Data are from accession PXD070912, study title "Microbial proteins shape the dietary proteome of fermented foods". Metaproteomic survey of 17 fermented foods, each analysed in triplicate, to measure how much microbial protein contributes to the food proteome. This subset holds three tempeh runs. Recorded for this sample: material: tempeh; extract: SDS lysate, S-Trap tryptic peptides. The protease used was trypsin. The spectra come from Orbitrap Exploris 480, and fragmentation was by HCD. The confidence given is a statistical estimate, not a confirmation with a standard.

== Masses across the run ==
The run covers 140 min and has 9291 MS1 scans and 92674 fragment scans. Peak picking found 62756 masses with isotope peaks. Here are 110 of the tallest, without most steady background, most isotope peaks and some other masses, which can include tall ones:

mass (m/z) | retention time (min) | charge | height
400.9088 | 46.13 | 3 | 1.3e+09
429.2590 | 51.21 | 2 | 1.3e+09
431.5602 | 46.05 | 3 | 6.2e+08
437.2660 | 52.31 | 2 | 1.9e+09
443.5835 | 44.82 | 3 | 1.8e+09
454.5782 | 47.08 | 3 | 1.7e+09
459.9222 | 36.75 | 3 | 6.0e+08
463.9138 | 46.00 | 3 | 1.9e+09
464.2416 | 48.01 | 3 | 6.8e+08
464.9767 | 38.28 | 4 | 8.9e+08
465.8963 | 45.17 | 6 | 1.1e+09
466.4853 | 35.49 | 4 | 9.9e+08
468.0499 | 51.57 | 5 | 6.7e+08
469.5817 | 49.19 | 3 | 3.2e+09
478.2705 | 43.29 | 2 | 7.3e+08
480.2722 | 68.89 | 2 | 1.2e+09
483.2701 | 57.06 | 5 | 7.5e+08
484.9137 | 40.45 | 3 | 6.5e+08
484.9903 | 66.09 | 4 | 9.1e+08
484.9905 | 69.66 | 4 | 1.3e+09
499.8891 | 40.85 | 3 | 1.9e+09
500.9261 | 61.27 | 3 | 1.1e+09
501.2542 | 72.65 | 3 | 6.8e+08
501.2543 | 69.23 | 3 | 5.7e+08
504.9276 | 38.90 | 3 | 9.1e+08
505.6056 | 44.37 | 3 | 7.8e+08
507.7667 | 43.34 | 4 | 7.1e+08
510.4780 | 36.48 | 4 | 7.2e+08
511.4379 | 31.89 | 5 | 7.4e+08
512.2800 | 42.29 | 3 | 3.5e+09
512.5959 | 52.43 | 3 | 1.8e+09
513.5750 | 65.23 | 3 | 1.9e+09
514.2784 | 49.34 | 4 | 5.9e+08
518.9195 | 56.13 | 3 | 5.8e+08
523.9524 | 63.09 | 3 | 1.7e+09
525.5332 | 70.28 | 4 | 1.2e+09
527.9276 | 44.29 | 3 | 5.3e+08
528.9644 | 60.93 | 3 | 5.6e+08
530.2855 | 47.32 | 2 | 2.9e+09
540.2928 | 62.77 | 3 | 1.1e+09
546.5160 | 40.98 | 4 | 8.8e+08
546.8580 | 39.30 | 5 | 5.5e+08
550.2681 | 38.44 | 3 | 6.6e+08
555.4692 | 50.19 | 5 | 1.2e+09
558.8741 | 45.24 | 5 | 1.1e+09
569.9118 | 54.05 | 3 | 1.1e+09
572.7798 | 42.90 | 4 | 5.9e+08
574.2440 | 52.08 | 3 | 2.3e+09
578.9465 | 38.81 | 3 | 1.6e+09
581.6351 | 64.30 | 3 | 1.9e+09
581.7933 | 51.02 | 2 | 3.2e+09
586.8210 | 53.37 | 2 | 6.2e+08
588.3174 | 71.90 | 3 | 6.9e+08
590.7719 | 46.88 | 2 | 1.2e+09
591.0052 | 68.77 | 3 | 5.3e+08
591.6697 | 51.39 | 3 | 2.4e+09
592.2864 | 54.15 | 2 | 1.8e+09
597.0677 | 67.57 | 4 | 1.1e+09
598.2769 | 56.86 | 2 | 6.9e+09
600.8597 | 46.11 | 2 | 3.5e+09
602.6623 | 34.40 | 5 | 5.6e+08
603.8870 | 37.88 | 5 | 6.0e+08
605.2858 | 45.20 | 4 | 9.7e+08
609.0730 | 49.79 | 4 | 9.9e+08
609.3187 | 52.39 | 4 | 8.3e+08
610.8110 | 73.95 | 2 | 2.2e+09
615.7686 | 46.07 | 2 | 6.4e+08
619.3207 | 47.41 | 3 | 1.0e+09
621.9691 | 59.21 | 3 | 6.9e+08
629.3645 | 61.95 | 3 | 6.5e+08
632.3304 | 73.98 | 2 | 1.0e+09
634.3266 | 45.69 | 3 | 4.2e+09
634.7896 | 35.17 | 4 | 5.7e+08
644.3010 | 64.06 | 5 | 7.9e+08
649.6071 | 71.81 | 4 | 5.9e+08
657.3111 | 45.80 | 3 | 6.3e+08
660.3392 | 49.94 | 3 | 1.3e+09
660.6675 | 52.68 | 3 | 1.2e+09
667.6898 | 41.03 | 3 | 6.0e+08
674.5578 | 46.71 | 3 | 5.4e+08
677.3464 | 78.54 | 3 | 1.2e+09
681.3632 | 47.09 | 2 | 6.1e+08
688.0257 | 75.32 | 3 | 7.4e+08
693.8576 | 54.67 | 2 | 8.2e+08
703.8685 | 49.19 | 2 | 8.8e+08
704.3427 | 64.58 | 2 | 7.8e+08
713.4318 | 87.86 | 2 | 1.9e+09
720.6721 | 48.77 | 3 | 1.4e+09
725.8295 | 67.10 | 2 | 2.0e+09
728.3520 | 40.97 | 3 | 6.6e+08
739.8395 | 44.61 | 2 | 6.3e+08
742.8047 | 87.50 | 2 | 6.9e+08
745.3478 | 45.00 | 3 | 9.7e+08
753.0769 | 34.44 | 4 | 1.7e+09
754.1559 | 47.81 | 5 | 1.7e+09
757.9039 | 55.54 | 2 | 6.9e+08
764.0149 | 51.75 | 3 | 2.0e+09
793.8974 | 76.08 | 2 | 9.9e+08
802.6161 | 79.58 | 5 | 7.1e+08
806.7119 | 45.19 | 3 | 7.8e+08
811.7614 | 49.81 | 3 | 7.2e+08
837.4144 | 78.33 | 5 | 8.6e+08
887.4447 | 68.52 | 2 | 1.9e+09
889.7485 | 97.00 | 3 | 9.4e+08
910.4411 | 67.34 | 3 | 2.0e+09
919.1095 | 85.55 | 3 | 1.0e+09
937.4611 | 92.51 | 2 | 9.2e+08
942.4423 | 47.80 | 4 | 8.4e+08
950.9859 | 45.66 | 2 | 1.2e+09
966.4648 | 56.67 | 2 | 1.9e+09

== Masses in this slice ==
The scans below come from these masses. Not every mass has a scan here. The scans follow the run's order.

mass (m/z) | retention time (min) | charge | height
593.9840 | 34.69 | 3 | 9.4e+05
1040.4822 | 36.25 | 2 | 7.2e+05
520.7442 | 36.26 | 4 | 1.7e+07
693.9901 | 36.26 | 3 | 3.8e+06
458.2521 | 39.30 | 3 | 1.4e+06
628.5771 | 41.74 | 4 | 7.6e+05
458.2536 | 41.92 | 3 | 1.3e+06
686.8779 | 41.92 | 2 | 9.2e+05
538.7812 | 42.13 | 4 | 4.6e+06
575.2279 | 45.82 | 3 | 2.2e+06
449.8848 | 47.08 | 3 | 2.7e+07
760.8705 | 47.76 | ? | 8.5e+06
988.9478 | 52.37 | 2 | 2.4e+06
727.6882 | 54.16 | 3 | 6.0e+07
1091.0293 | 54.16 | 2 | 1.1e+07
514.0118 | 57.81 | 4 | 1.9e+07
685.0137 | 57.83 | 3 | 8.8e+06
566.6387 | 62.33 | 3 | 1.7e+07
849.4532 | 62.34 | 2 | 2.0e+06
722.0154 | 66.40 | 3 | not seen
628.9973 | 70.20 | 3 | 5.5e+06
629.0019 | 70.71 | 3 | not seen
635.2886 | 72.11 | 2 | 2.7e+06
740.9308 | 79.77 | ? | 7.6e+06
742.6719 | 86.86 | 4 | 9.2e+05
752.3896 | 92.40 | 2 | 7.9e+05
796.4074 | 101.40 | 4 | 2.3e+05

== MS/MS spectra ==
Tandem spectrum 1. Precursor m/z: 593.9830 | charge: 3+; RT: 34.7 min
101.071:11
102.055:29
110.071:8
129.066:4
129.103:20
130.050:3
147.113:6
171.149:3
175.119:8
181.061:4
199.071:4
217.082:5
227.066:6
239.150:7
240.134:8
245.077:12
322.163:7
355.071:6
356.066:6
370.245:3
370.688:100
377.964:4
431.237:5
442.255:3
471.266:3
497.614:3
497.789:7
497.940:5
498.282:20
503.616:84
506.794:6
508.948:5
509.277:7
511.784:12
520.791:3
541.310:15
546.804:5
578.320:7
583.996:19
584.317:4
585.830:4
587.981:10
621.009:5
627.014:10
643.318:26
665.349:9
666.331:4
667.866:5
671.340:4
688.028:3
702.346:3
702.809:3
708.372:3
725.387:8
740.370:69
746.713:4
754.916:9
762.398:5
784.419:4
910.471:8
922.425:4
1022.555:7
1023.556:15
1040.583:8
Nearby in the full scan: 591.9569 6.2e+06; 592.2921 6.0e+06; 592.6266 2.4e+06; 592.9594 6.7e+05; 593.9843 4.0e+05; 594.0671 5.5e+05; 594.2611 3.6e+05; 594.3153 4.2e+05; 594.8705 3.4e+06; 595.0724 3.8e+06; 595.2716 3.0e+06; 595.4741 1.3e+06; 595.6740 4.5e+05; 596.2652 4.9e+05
Hits:
  (ac)-AKIEEKEGIPPDQQR	very low
  AK(ac)IEEKEGIPPDQQR	very low
  AKIEEK(ac)EGIPPDQQR	very low
Same sequence; the site is what is uncertain.
Peak labels for the first candidate:
- imm Q, 101.07
- imm E, 102.06
- y1+, 175.12
- y5++, 322.16
- y6++, 370.69
- y3+, 431.24
- b9-H2O++, 511.78
- b9++, 520.79
- y10++, 584.32
- precursor-H2O+++, 587.98
- y5+, 643.32
- y6+, 740.37
- y8+, 910.47
- b9-H2O+, 1022.56
- b9-NH3+, 1023.56

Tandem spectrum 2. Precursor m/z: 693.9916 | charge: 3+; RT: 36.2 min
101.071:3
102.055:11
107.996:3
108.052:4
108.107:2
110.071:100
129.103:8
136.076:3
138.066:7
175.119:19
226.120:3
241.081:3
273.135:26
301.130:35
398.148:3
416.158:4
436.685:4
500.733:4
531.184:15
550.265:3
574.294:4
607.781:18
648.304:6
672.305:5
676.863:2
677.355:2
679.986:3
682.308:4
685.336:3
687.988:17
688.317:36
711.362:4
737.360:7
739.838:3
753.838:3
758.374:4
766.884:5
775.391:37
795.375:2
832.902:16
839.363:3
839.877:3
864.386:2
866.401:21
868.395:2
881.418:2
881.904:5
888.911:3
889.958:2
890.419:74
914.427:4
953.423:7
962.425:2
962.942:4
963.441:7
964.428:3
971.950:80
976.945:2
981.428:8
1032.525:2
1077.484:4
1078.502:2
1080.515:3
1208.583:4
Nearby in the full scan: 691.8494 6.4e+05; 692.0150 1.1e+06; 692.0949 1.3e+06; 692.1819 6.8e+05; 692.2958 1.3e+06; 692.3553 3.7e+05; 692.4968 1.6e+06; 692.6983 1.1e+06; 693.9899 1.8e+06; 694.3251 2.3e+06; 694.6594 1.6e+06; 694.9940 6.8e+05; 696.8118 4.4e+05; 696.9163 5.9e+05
Hits:
  HYDDQGRKVDEYGNVER	high
Peak labels:
- imm Q, 101.07
- imm E, 102.06
- imm H, 110.07
- imm Y, 136.08
- y1+, 175.12
- a2+, 273.14
- b2+, 301.13
- b3-H2O+, 398.15
- b3+, 416.16
- b7++, 436.69
- b8++, 500.73
- b4+, 531.18
- b9++, 550.27
- y5+, 574.29
- b10++, 607.78
- y16+++, 648.30
- b11++, 672.31
- precursor-H2O+++, 687.99
- precursor-NH3+++, 688.32
- y12++, 711.36
- y6+, 737.36
- b12++, 753.84
- y13-NH3++, 766.88
- y13++, 775.39
- y14++, 832.90
- b14++, 839.36
- y7+, 866.40
- y15-H2O++, 881.42
- y15-NH3++, 881.90
- b15++, 888.91
- y15++, 890.42
- b16++, 953.42
- y16-H2O++, 962.94
- y16-NH3++, 963.44
- y16++, 971.95
- y8+, 981.43
- y10+, 1208.58

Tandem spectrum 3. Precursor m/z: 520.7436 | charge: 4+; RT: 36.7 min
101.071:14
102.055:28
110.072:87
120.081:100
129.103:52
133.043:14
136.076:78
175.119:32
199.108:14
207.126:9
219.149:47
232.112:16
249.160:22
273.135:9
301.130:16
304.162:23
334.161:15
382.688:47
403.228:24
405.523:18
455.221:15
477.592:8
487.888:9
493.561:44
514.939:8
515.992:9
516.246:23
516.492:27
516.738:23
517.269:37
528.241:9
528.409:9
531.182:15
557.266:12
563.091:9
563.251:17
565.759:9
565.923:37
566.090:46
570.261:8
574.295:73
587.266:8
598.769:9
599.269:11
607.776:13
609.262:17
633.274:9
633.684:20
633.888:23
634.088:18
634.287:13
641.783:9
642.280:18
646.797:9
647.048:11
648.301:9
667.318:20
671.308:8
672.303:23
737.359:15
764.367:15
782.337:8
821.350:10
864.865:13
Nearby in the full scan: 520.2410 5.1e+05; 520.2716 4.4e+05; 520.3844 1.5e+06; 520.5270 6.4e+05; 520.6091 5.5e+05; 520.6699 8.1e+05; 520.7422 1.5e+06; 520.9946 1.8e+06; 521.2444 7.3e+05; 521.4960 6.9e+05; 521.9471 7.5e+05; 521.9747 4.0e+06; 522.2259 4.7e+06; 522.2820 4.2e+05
Same neutral mass as scan 2, in a different charge state and at about the same time. Shared peaks include scan 2's b2+, b4+, b10++, b11++, y1+, y5+, y6+ and y16+++.
Hits:
  HYDDQGRKVDEYGNVER	high
Peak labels:
- imm Q, 101.07
- imm E, 102.06
- imm H, 110.07
- imm Y, 136.08
- y1+, 175.12
- a2+, 273.14
- b2+, 301.13
- y2+, 304.16
- b8+++, 334.16
- y3+, 403.23
- b10+++, 405.52
- y4+, 517.27
- b4+, 531.18
- y5-NH3+, 557.27
- y5+, 574.30
- b10-NH3++, 599.27
- b10++, 607.78
- y16+++, 648.30
- b11++, 672.30
- y6+, 737.36

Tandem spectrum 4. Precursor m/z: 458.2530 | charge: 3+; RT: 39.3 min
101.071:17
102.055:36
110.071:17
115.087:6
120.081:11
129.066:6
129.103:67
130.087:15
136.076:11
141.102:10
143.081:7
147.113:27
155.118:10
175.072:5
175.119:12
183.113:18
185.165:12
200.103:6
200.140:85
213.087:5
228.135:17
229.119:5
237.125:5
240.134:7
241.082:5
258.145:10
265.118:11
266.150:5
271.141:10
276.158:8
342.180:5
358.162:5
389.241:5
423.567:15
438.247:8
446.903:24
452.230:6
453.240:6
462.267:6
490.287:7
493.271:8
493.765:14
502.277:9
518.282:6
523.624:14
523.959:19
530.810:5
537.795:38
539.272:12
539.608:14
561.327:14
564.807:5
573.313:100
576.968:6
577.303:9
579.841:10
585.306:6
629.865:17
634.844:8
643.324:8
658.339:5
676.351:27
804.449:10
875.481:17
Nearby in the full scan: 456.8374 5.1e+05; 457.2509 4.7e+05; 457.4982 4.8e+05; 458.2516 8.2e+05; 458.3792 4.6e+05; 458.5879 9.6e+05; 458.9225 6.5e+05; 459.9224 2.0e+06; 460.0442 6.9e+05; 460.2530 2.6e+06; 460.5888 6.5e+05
Hits:
  NLAAQAKDATLEK	high
Peak labels:
- imm Q, 101.07
- imm E, 102.06
- int. AA-CO, 115.09
- y1-H2O+, 129.10
- y1-NH3+, 130.09
- int. AA, 143.08
- y1+, 147.11
- int. AQ, 200.10
- a2+, 200.14
- b2+, 228.14
- y2-H2O+, 258.15
- int. AAQ, 271.14
- y2+, 276.16
- int. AAQA, 342.18
- y3+, 389.24
- y8++, 438.25
- y4+, 490.29
- y9-H2O++, 493.27
- y9-NH3++, 493.77
- y9++, 502.28
- y10++, 537.80
- y5+, 561.33
- y11-NH3++, 564.81
- y11++, 573.31
- y6-H2O+, 658.34
- y6+, 676.35
- y7+, 804.45
- y8+, 875.48

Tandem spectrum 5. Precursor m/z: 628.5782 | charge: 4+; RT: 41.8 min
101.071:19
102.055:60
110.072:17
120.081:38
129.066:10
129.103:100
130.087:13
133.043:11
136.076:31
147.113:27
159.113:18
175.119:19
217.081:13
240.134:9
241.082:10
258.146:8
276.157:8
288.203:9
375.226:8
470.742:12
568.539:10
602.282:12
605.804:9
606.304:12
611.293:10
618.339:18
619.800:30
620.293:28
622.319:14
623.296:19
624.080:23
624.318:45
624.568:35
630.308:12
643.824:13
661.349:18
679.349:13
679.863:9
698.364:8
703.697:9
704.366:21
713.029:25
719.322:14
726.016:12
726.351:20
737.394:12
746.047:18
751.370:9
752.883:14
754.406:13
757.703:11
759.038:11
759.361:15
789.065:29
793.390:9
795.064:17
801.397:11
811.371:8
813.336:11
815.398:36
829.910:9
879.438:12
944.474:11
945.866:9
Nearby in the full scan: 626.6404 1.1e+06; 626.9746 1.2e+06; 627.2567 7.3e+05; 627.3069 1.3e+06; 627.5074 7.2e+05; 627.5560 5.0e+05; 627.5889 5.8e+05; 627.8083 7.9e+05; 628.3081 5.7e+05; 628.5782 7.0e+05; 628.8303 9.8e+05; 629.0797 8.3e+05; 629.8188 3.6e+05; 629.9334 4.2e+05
Hits:
  (ac)-ASEQLARRENTTTEKEIHVEK	medium
  ASEQLARRENTTTEK(ac)EIHVEK	very low
Same sequence; the site is what is uncertain.
Peak labels for the first candidate:
- imm Q, 101.07
- imm E, 102.06
- imm H, 110.07
- y1-H2O+, 129.10
- y1-NH3+, 130.09
- y1+, 147.11
- y2-H2O+, 258.15
- y2+, 276.16
- y3+, 375.23
- precursor-H2O++++, 624.08
- precursor-NH3++++, 624.32
- precursor-NH3++++ M+1, 624.57
- b18+++, 713.03
- b19+++, 746.05
- y6+, 754.41
- b20+++, 789.07
- b14++, 815.40
- b15++, 879.44

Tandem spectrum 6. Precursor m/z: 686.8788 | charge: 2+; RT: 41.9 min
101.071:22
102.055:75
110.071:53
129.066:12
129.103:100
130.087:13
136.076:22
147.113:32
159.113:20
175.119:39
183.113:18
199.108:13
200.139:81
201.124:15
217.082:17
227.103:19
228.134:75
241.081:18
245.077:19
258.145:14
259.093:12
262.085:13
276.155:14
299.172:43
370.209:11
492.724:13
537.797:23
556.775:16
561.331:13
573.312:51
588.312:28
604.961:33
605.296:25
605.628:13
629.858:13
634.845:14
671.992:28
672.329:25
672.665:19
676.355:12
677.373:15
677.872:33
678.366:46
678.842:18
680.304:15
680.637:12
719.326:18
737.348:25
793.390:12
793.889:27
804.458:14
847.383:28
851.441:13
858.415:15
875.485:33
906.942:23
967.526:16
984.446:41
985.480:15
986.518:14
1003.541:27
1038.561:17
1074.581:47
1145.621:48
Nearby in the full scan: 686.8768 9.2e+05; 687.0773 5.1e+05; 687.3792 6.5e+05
Same neutral mass as scan 4, in a different charge state, but 3 min later. The peaks in common include that scan's y1+, y2+, y5+, y6+, y7+, y8+, y10++ and y11++.
Hits:
  NLAAQAKDATLEK	high
Peak labels:
- imm Q, 101.07
- imm E, 102.06
- y1-H2O+, 129.10
- y1-NH3+, 130.09
- y1+, 147.11
- a2+, 200.14
- b2+, 228.13
- y2-H2O+, 258.15
- y2+, 276.16
- b3+, 299.17
- b4+, 370.21
- y10++, 537.80
- y5+, 561.33
- y11++, 573.31
- y12++, 629.86
- y6+, 676.36
- precursor-H2O++, 677.87
- precursor-NH3++, 678.37
- y7+, 804.46
- y8+, 875.49
- y9-NH3+, 986.52
- y9+, 1003.54
- y10+, 1074.58
- y11+, 1145.62

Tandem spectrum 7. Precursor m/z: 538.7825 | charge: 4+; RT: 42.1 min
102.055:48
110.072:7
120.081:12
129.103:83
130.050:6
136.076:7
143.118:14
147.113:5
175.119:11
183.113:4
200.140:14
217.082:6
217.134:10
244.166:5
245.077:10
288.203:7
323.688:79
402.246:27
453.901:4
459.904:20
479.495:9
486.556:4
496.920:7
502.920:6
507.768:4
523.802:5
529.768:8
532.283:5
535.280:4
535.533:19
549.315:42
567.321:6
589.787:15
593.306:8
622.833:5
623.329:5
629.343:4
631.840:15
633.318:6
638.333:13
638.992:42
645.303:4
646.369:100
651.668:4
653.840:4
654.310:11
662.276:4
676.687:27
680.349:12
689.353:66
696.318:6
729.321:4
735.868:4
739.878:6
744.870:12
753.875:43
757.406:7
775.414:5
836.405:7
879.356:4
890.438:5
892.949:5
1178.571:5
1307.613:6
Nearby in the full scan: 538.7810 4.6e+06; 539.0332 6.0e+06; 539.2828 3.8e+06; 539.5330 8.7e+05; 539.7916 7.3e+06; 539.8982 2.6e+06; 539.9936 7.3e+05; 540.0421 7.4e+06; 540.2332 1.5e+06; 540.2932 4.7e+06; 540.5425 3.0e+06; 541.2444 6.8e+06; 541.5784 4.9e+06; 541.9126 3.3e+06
Hits:
  AKSSSRKTISSEDEPFNLR	high
Peak labels:
- imm E, 102.06
- imm F, 120.08
- y1+, 175.12
- b2-NH3+, 183.11
- b2+, 200.14
- int. SE, 217.08
- int. ED, 245.08
- y2+, 288.20
- y5++, 323.69
- y3+, 402.25
- b13+++, 459.90
- b14+++, 502.92
- b10++, 523.80
- y4-NH3+, 532.28
- y4+, 549.32
- b11++, 567.32
- b12-H2O++, 622.83
- b12-NH3++, 623.33
- y5-NH3+, 629.34
- b12++, 631.84
- y11-NH3++, 645.30
- y5+, 646.37
- y17+++, 651.67
- b13-H2O++, 680.35
- b13++, 689.35
- b14-H2O++, 744.87
- b14++, 753.88
- y6-H2O+, 757.41
- y6+, 775.41
- y7+, 890.44

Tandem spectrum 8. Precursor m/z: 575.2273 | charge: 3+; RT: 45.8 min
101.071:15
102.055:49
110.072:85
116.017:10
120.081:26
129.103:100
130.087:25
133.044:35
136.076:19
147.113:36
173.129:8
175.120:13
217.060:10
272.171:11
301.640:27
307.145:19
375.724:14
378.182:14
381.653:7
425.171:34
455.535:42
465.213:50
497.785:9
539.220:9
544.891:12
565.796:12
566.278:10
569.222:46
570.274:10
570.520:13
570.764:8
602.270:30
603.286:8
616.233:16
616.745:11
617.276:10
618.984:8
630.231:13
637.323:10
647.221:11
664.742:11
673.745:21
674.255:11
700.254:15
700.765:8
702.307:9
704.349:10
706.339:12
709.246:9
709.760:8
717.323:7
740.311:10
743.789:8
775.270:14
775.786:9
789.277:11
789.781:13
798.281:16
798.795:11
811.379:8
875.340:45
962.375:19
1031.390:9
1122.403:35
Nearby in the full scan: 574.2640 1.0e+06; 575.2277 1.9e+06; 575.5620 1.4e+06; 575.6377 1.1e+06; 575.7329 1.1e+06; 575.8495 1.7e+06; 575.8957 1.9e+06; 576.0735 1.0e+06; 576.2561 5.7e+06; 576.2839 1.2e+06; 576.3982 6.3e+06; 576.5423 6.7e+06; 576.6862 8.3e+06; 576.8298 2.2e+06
Hits:
  C(cam)S(-h2o)DM(ox)RLNSC(cam)HSAC(cam)K	low
  C(cam)SD(-h2o)M(ox)RLNSC(cam)HSAC(cam)K	very low
Same sequence; the site is what is uncertain.
Peak labels for the first candidate:
- imm H, 110.07
- y1-H2O+, 129.10
- y1-NH3+, 130.09
- a1+, 133.04
- y1+, 147.11
- y5++, 301.64
- y2+, 307.15
- y3+, 378.18
- y6++, 381.65
- y7++, 425.17
- y4+, 465.21
- precursor-H2O+++, 569.22
- y5+, 602.27
- b10++, 630.23
- b11-H2O++, 664.74
- b11++, 673.75
- b12-NH3++, 700.77
- b13++, 789.28
- b13++ M+1, 789.78
- b7+, 875.34
- b8+, 962.38
- b9+, 1122.40

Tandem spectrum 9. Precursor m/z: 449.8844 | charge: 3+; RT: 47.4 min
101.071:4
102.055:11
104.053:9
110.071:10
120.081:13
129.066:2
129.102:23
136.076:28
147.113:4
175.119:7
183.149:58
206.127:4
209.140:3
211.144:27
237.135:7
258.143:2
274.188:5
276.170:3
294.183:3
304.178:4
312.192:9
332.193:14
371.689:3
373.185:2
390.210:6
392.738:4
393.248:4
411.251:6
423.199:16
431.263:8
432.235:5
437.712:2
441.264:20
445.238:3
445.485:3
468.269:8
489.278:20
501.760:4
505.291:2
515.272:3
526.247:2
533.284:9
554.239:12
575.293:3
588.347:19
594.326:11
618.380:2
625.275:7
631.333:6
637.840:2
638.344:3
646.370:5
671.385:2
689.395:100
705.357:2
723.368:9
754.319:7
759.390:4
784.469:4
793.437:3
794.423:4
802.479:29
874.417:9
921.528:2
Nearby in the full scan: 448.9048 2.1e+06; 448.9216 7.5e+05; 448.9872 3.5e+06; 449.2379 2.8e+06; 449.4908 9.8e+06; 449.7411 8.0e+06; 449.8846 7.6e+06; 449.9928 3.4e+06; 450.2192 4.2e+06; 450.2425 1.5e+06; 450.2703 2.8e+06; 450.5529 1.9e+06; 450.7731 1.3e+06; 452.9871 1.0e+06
Hits:
  HVADMAEYVGQK	high
Peak labels:
- imm Q, 101.07
- imm E, 102.06
- imm M, 104.05
- imm H, 110.07
- y1-H2O+, 129.10
- imm Y, 136.08
- y1+, 147.11
- a2+, 209.14
- b2+, 237.14
- y2-NH3+, 258.14
- y3+, 332.19
- b4+, 423.20
- y4+, 431.26
- a5+, 526.25
- b5+, 554.24
- y5+, 594.33
- b6+, 625.28
- y6-H2O+, 705.36
- y6+, 723.37
- b7+, 754.32

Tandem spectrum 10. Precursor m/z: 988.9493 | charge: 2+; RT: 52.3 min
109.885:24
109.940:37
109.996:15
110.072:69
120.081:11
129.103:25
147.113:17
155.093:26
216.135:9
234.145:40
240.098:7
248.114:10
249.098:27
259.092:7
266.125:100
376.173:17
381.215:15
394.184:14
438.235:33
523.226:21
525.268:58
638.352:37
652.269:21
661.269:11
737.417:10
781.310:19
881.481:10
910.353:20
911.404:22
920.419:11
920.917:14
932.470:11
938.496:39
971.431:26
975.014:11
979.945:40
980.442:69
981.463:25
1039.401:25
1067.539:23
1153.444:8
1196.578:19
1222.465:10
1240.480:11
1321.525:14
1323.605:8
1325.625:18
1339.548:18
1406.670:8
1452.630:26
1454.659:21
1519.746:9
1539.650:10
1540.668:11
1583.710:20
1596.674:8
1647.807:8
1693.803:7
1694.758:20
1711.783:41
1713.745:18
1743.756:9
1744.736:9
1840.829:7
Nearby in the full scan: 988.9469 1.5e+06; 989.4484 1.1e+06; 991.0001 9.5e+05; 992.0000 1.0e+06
Hits:
  HQQEEEEEGGSVLSGFSK	high
Peak labels:
- imm H, 110.07
- imm F, 120.08
- y1-H2O+, 129.10
- y1+, 147.11
- y2-H2O+, 216.14
- y2+, 234.15
- b2-H2O+, 248.11
- b2-NH3+, 249.10
- int. EE, 259.09
- b2+, 266.13
- b3-H2O+, 376.17
- y3+, 381.22
- b3+, 394.18
- y4+, 438.24
- b4+, 523.23
- y5+, 525.27
- y6+, 638.35
- b5+, 652.27
- b12-H2O++, 661.27
- y7+, 737.42
- b6+, 781.31
- y9+, 881.48
- b7+, 910.35
- y17-H2O++, 911.40
- y17++, 920.42
- y17++ M+1, 920.92
- y10+, 938.50
- precursor-H2O++, 979.95
- precursor-NH3++, 980.44
- b8+, 1039.40
- y11+, 1067.54
- b10+, 1153.44
- y12+, 1196.58
- b11-H2O+, 1222.47
- b11+, 1240.48
- b12-H2O+, 1321.53
- y13+, 1325.63
- b12+, 1339.55
- b13+, 1452.63
- y14+, 1454.66
- b14+, 1539.65
- y15+, 1583.71
- b15+, 1596.67
- y16-NH3+, 1694.76
- y16+, 1711.78
- b16+, 1743.76

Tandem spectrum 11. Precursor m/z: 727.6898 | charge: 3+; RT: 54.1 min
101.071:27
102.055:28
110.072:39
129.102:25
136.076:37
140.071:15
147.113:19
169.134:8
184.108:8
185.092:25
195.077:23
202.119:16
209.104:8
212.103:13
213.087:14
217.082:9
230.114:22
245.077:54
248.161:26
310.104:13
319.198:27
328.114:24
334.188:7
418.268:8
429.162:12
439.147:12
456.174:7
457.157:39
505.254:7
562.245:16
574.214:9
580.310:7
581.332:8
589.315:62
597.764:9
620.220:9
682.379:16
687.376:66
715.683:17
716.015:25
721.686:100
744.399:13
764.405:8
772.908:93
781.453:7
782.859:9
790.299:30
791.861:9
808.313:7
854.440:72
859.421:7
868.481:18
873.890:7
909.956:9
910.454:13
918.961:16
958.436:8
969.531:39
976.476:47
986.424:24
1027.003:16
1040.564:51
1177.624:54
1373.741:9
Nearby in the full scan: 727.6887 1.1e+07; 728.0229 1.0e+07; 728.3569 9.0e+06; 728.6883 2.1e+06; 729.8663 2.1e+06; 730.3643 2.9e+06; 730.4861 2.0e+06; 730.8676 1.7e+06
Hits:
  QTDEYGNPVHATSVTYVATK	high
Peak labels:
- a1+, 101.07
- imm E, 102.06
- imm H, 110.07
- y1-H2O+, 129.10
- imm Y, 136.08
- y1+, 147.11
- a2+, 202.12
- int. HA, 209.10
- b2-H2O+, 212.10
- b2-NH3+, 213.09
- int. TD, 217.08
- b2+, 230.11
- int. DE, 245.08
- y2+, 248.16
- y3+, 319.20
- b3-NH3+, 328.11
- int. PVH, 334.19
- y4+, 418.27
- b4-H2O+, 456.17
- b4-NH3+, 457.16
- b10-H2O++, 562.25
- y11-H2O++, 580.31
- y5+, 581.33
- y11++, 589.32
- b11-H2O++, 597.76
- b5-NH3+, 620.22
- y6+, 682.38
- y13++, 687.38
- precursor-H2O+++, 721.69
- y14++, 744.40
- y15++, 772.91
- y7+, 781.45
- b7-H2O+, 790.30
- b15-H2O++, 791.86
- b7+, 808.31
- y16++, 854.44
- y8+, 868.48
- b16-NH3++, 873.89
- y17-H2O++, 909.96
- y17-NH3++, 910.45
- y17++, 918.96
- y9+, 969.53
- y18++, 976.48
- b9-H2O+, 986.42
- y19++, 1027.00
- y10+, 1040.56
- y11+, 1177.62
- y13+, 1373.74

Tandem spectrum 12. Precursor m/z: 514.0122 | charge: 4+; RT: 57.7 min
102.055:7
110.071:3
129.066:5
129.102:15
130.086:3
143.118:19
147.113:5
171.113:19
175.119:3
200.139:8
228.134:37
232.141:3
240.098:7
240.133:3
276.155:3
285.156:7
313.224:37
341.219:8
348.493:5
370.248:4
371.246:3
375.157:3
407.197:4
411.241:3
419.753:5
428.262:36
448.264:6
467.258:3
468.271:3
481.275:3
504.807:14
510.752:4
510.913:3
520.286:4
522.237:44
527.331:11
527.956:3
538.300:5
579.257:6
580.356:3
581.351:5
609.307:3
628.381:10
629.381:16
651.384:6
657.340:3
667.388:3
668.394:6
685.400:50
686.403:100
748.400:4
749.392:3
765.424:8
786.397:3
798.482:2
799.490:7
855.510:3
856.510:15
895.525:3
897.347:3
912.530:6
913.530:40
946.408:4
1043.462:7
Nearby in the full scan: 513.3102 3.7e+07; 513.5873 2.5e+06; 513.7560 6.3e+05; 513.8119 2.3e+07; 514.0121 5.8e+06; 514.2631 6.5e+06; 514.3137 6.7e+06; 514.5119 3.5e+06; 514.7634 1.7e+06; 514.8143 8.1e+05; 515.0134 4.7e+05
Hits:
  EQLKGINLNPC(cam)EHIMEK	high
Peak labels:
- a1+, 102.06
- imm H, 110.07
- y1-H2O+, 129.10
- y1-NH3+, 130.09
- y1+, 147.11
- b2-H2O+, 240.10
- y2+, 276.16
- y8+++, 348.49
- y3+, 407.20
- b4-H2O+, 481.28
- y8++, 522.24
- b5-H2O+, 538.30
- y9++, 579.26
- b6-H2O+, 651.38
- y5+, 657.34
- b7-H2O+, 765.42
- y7+, 946.41
- y8+, 1043.46

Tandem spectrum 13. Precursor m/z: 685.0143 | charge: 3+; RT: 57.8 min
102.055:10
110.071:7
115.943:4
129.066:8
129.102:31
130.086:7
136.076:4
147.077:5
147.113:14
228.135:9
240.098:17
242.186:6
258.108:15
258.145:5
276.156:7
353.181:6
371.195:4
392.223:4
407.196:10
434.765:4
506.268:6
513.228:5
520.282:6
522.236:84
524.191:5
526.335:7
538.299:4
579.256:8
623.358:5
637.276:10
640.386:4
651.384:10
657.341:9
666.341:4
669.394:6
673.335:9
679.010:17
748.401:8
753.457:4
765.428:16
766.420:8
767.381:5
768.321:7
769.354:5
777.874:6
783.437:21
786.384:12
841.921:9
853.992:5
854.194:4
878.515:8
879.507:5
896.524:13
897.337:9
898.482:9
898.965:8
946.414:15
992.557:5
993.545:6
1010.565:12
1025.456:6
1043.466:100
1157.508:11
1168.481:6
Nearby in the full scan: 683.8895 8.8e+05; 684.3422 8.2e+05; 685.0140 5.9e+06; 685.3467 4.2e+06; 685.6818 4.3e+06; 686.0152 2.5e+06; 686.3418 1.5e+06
Same neutral mass as scan 12, in a different charge state and at about the same time. The peaks in common include that scan's y1+, y2+, y3+, y5+, y7+, y8+, y8++ and y9++.
Hits:
  EQLKGINLNPC(cam)EHIMEK	high
Peak labels:
- a1+, 102.06
- imm H, 110.07
- y1-H2O+, 129.10
- y1-NH3+, 130.09
- y1+, 147.11
- int. IN, 228.14
- b2-H2O+, 240.10
- int. LK, 242.19
- b2+, 258.11
- y2-H2O+, 258.15
- y2+, 276.16
- b3-H2O+, 353.18
- b3+, 371.20
- b7++, 392.22
- y3+, 407.20
- y8-H2O++, 513.23
- y4+, 520.28
- y8++, 522.24
- int. PC(cam)EH, 524.19
- b5-H2O+, 538.30
- y9++, 579.26
- int. PC(cam)EHI, 637.28
- b6-H2O+, 651.38
- y5+, 657.34
- b6+, 669.39
- precursor-H2O+++, 679.01
- b7-H2O+, 765.43
- b13++, 767.38
- int. PC(cam)EHIM, 768.32
- y6-NH3+, 769.35
- y13++, 777.87
- b7+, 783.44
- y6+, 786.38
- y14++, 841.92
- b8-H2O+, 878.52
- b8+, 896.52
- y7+, 946.41
- b9-H2O+, 992.56
- b9-NH3+, 993.55
- b9+, 1010.57
- y8-H2O+, 1025.46
- y8+, 1043.47
- y9+, 1157.51

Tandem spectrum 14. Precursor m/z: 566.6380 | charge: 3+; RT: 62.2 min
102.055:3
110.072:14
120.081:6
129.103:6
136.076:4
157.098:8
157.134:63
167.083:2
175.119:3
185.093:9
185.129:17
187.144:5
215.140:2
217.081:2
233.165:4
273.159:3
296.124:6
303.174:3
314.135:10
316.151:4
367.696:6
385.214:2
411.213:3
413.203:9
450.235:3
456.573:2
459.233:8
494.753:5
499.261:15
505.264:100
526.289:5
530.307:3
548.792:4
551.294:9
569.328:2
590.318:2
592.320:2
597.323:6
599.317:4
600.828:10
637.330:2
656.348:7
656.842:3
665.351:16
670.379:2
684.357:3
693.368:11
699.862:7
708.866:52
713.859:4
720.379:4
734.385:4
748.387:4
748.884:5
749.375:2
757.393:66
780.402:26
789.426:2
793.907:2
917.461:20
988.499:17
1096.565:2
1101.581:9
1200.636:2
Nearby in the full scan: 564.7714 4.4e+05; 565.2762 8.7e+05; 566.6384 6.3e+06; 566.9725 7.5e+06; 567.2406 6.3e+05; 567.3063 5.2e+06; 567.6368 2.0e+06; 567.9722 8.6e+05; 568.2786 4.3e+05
Hits:
  AIPSEVLAHSYNLRQ	high
Peak labels:
- imm E, 102.06
- imm H, 110.07
- imm Y, 136.08
- int. PS-CO, 157.10
- a2+, 157.13
- int. PS-H2O, 167.08
- int. PS, 185.09
- b2+, 185.13
- int. SE, 217.08
- int. PSE-H2O, 296.12
- int. PSE, 314.14
- int. SEV, 316.15
- int. PSEV, 413.20
- y7++, 459.23
- y8++, 494.75
- y13+++, 505.26
- int. PSEVL, 526.29
- y4+, 530.31
- y9++, 551.29
- a6+, 569.33
- y10-NH3++, 592.32
- b6+, 597.32
- y10++, 600.83
- y11-H2O++, 656.35
- y11-NH3++, 656.84
- y11++, 665.35
- y5+, 693.37
- y12-H2O++, 699.86
- y12++, 708.87
- y13-H2O++, 748.39
- y13-NH3++, 748.88
- y13++, 757.39
- y6+, 780.40
- y7+, 917.46
- y8+, 988.50
- y9+, 1101.58

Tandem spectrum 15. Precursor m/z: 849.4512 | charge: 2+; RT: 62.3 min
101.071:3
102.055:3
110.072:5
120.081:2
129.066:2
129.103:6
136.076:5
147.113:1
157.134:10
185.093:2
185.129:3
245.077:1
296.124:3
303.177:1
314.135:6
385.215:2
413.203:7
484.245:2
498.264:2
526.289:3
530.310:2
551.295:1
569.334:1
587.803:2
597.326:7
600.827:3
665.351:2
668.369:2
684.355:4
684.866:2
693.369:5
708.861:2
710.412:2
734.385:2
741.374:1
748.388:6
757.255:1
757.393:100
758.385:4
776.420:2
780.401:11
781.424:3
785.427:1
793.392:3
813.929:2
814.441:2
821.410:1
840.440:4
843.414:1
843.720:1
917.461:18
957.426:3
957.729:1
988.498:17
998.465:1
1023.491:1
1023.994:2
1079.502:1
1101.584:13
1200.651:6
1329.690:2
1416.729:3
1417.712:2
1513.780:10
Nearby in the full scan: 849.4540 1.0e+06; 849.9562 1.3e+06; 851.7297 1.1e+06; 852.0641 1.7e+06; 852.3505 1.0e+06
The same neutral mass as scan 14, at another charge and at about the same time. Recurring here: scan 14's y7+, y8+, y9+, y9++, y10++, y11++, y12++ and y13++.
Hits:
  AIPSEVLAHSYNLRQ	high
Peak labels:
- imm Q, 101.07
- imm E, 102.06
- imm H, 110.07
- y1-H2O+, 129.07
- imm Y, 136.08
- a2+, 157.13
- int. PS, 185.09
- b2+, 185.13
- int. PSE-H2O, 296.12
- y2+, 303.18
- int. PSE, 314.14
- int. PSEV, 413.20
- int. PSEVL, 526.29
- y4+, 530.31
- y9++, 551.30
- a6+, 569.33
- b6+, 597.33
- y10++, 600.83
- y11++, 665.35
- y5+, 693.37
- y12++, 708.86
- b7+, 710.41
- y13-H2O++, 748.39
- y13++, 757.39
- b14++, 776.42
- y6+, 780.40
- y14++, 813.93
- y7+, 917.46
- y8+, 988.50
- y9+, 1101.58
- y10+, 1200.65
- y11+, 1329.69
- y12+, 1416.73
- y13+, 1513.78

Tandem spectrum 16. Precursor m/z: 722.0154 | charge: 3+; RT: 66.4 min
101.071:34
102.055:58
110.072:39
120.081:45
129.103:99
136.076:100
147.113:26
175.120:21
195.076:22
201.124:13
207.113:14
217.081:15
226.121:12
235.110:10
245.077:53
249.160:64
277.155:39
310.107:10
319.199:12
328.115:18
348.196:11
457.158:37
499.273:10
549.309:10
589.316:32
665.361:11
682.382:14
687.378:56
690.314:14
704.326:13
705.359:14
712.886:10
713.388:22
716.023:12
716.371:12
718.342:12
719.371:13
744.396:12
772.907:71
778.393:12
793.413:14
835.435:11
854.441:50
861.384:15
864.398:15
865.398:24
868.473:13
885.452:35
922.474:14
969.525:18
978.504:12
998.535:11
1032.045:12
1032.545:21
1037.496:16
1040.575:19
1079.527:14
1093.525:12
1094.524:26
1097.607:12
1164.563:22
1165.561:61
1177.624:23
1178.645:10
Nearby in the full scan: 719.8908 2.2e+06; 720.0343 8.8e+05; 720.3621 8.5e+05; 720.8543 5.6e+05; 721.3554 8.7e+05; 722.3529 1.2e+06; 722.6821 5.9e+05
Relative to scan 11, this peptide measures about 17.02 Da lighter. Recurring here: that scan's y9+, y10+, y11+, y11++, y13++, y14++, y15++ and y16++.
Hits:
  (pyro)-QTDEYGNPVHATSVTYVATK	high
Peak labels:
- imm Q, 101.07
- imm E, 102.06
- imm H, 110.07
- y1-H2O+, 129.10
- imm Y, 136.08
- y1+, 147.11
- b2-H2O+, 195.08
- y4-NH3++, 201.12
- b3-H2O+, 310.11
- y3+, 319.20
- b3+, 328.12
- b4+, 457.16
- y11++, 589.32
- y6-NH3+, 665.36
- y6+, 682.38
- y13++, 687.38
- y14++, 744.40
- y15++, 772.91
- y16++, 854.44
- y8+, 868.47
- y9+, 969.53
- y10+, 1040.58
- y11+, 1177.62

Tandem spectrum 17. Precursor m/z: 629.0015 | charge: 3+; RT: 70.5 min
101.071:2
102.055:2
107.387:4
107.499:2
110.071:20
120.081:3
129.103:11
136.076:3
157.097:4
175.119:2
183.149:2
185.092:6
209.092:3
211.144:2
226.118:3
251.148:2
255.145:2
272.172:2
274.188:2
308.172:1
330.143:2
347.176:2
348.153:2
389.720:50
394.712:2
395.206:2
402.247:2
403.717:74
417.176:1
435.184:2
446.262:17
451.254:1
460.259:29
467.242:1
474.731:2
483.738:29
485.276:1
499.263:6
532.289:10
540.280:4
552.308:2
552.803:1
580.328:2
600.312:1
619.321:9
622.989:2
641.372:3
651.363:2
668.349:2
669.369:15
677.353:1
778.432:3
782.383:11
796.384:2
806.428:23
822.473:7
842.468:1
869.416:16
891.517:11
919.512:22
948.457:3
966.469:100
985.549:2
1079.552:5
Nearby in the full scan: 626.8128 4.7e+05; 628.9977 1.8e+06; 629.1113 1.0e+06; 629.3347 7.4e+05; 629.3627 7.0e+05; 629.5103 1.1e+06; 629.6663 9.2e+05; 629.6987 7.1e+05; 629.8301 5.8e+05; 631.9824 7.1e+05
Hits: no reliable match

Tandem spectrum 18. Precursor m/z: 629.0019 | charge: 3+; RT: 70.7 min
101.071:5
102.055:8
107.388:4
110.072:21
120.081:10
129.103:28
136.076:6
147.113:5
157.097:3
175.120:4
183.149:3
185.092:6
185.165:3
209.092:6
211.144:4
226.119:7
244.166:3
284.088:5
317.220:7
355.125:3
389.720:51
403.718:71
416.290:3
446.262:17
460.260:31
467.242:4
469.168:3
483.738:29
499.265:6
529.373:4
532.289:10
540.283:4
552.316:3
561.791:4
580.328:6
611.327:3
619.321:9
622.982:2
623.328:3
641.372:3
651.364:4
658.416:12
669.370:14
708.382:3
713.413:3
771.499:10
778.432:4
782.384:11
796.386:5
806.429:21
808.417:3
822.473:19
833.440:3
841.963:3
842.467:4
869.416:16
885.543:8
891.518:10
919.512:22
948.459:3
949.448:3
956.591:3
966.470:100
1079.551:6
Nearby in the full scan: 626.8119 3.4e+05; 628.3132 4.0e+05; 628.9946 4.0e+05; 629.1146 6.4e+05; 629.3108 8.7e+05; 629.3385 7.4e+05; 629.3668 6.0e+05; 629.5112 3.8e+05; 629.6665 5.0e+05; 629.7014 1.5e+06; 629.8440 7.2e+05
Hits: no peptide assigned

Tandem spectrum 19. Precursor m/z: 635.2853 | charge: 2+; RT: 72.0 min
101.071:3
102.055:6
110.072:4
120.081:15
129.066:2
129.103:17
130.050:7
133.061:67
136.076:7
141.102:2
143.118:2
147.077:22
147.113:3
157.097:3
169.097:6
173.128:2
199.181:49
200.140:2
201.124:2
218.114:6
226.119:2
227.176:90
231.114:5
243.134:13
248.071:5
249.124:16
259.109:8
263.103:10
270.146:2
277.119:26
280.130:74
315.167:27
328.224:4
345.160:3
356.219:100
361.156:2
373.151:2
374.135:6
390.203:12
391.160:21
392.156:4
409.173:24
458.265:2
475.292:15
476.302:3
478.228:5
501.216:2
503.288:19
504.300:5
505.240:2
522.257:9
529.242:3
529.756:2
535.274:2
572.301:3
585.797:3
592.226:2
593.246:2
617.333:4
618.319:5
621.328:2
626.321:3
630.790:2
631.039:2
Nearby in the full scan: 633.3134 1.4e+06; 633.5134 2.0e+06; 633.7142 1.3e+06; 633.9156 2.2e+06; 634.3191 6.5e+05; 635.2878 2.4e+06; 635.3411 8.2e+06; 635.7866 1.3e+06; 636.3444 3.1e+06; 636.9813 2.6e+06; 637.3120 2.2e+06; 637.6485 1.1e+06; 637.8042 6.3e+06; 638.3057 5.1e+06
Hits:
  SC(cam)IC(cam)ALSYPAQ	fairly high
Peak labels:
- imm Q, 101.07
- y1-H2O+, 129.07
- y1-NH3+, 130.05
- imm Y, 136.08
- y1+, 147.08
- y2+, 218.11
- b2+, 248.07
- y3+, 315.17
- b3+, 361.16
- y4+, 478.23
- b5+, 592.23

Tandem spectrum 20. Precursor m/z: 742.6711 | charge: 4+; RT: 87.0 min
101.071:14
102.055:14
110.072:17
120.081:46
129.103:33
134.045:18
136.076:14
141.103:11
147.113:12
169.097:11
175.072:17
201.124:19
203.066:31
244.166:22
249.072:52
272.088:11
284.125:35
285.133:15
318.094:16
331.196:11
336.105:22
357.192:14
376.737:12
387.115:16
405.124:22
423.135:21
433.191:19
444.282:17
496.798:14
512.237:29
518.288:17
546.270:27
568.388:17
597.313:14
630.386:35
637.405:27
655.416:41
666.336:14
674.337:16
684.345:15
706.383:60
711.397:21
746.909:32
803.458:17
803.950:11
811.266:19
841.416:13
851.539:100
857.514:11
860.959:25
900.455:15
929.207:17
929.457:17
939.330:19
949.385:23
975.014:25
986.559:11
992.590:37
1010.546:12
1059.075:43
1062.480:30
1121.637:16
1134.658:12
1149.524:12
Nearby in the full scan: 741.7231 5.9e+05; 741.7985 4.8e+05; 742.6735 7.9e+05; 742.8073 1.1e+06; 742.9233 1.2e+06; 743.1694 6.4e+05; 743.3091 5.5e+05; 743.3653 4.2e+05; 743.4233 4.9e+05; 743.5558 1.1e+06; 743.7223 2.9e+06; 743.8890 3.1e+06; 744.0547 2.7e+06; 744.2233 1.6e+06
Hits:
  KLQVVSPVPADIDIANSVEPVHISQIAK	high
Peak labels:
- imm Q, 101.07
- imm E, 102.06
- imm H, 110.07
- y1-H2O+, 129.10
- y1+, 147.11
- y2-NH3+, 201.12
- int. PAD, 284.13
- b7++, 376.74
- y9++, 496.80
- int. PADID, 512.24
- b5+, 568.39
- b6-H2O+, 637.41
- b6+, 655.42
- y20+++, 706.38
- y13++, 711.40
- y14++, 746.91
- y15++, 803.46
- b8+, 851.54
- y16++, 860.96
- y18++, 975.01
- y9+, 992.59
- y19++, 1010.55
- y20++, 1059.08
- y10+, 1121.64
- b11+, 1134.66
Further peaks fit a co-eluting peptide: FGPMIQC(cam)DLSSDD (2+, m/z 742.80): y1+ 134.05, y2+ 249.07, y3+ 336.11, y4+ 423.14, b4+ 433.19, b6+ 674.34, b9+ 1062.48

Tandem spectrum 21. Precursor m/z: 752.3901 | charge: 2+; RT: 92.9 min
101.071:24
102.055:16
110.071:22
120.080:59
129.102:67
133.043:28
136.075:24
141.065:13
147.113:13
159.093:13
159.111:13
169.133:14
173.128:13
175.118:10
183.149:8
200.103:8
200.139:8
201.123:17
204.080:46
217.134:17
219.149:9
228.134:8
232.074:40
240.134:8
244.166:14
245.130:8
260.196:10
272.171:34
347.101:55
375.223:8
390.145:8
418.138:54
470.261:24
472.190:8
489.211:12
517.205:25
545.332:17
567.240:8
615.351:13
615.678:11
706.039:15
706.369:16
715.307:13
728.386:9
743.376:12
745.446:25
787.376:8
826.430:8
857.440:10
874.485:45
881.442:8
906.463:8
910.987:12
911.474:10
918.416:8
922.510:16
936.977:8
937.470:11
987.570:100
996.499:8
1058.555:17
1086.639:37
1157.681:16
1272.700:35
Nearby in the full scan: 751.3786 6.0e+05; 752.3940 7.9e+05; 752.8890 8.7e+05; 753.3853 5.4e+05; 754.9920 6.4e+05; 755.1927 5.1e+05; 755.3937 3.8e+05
Hits:
  C(cam)ADAVIESLGLDIK	high
Peak labels:
- imm E, 102.06
- y1-H2O+, 129.10
- a1+, 133.04
- y1+, 147.11
- int. SL-CO, 173.13
- int. SL, 201.12
- a2+, 204.08
- b2+, 232.07
- y2+, 260.20
- b3+, 347.10
- y3+, 375.22
- a4+, 390.15
- b4+, 418.14
- a5+, 489.21
- b5+, 517.21
- y5+, 545.33
- precursor-H2O++, 743.38
- y7+, 745.45
- y8+, 874.49
- y9+, 987.57
- y10+, 1086.64
- y11+, 1157.68
- y12+, 1272.70

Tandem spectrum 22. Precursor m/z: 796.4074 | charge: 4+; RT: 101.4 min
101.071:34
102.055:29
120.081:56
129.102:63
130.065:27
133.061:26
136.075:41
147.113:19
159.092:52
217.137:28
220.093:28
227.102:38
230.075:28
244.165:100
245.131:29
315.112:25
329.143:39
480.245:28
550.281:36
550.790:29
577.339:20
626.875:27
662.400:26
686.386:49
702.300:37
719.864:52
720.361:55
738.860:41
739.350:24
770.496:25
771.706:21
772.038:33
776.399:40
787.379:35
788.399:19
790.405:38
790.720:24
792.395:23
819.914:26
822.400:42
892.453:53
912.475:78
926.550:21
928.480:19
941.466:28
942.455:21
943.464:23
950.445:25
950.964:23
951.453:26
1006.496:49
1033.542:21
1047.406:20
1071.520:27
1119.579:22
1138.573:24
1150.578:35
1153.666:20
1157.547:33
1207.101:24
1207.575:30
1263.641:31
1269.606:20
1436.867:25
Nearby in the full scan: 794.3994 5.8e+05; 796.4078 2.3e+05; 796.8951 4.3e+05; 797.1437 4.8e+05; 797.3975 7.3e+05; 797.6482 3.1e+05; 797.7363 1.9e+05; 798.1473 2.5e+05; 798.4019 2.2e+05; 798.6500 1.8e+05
Hits:
  RFRLPEDANPNQISC(cam)TLEN(deam)GVLNVTVPK	fairly high
Peak labels:
- imm Q, 101.07
- imm E, 102.06
- imm F, 120.08
- y1-H2O+, 129.10
- y1+, 147.11
- y2+, 244.17
- b12+++, 480.25
- b9++, 550.28
- b12++, 719.86
- b12++ M+1, 720.36
- b20+++, 772.04
- b13++, 776.40
- b14++, 819.91
- y9+, 926.55
- y17-NH3++, 928.48
- b16-H2O++, 941.47
- b16++, 950.45
- y19-H2O++, 1033.54
- b18++, 1071.52
- b20++, 1157.55
- b21++, 1207.10
- b22++, 1263.64

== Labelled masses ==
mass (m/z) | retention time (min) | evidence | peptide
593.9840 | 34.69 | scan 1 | (ac)-AKIEEKEGIPPDQQR (only a guess)
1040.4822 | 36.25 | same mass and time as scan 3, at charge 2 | HYDDQGRKVDEYGNVER
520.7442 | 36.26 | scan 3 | HYDDQGRKVDEYGNVER
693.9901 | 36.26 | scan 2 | HYDDQGRKVDEYGNVER
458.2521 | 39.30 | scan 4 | NLAAQAKDATLEK
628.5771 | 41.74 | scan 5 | (ac)-ASEQLARRENTTTEKEIHVEK (site uncertain)
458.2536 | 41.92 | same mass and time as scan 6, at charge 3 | NLAAQAKDATLEK
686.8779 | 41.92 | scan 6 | NLAAQAKDATLEK
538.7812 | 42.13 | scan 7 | AKSSSRKTISSEDEPFNLR
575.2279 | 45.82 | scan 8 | C(cam)S(-h2o)DM(ox)RLNSC(cam)HSAC(cam)K (site uncertain)
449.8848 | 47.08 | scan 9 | HVADMAEYVGQK
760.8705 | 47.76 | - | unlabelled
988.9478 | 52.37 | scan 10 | HQQEEEEEGGSVLSGFSK
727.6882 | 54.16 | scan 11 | QTDEYGNPVHATSVTYVATK
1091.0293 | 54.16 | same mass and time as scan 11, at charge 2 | QTDEYGNPVHATSVTYVATK
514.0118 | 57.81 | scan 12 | EQLKGINLNPC(cam)EHIMEK
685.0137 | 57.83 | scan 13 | EQLKGINLNPC(cam)EHIMEK
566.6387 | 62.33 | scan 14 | AIPSEVLAHSYNLRQ
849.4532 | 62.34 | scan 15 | AIPSEVLAHSYNLRQ
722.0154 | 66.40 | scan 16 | (pyro)-QTDEYGNPVHATSVTYVATK
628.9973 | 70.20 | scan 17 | unlabelled
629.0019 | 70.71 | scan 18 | unlabelled
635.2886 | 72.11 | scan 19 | SC(cam)IC(cam)ALSYPAQ
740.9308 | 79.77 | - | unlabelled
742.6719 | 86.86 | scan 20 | KLQVVSPVPADIDIANSVEPVHISQIAK
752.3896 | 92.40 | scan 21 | C(cam)ADAVIESLGLDIK
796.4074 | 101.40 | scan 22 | RFRLPEDANPNQISC(cam)TLEN(deam)GVLNVTVPK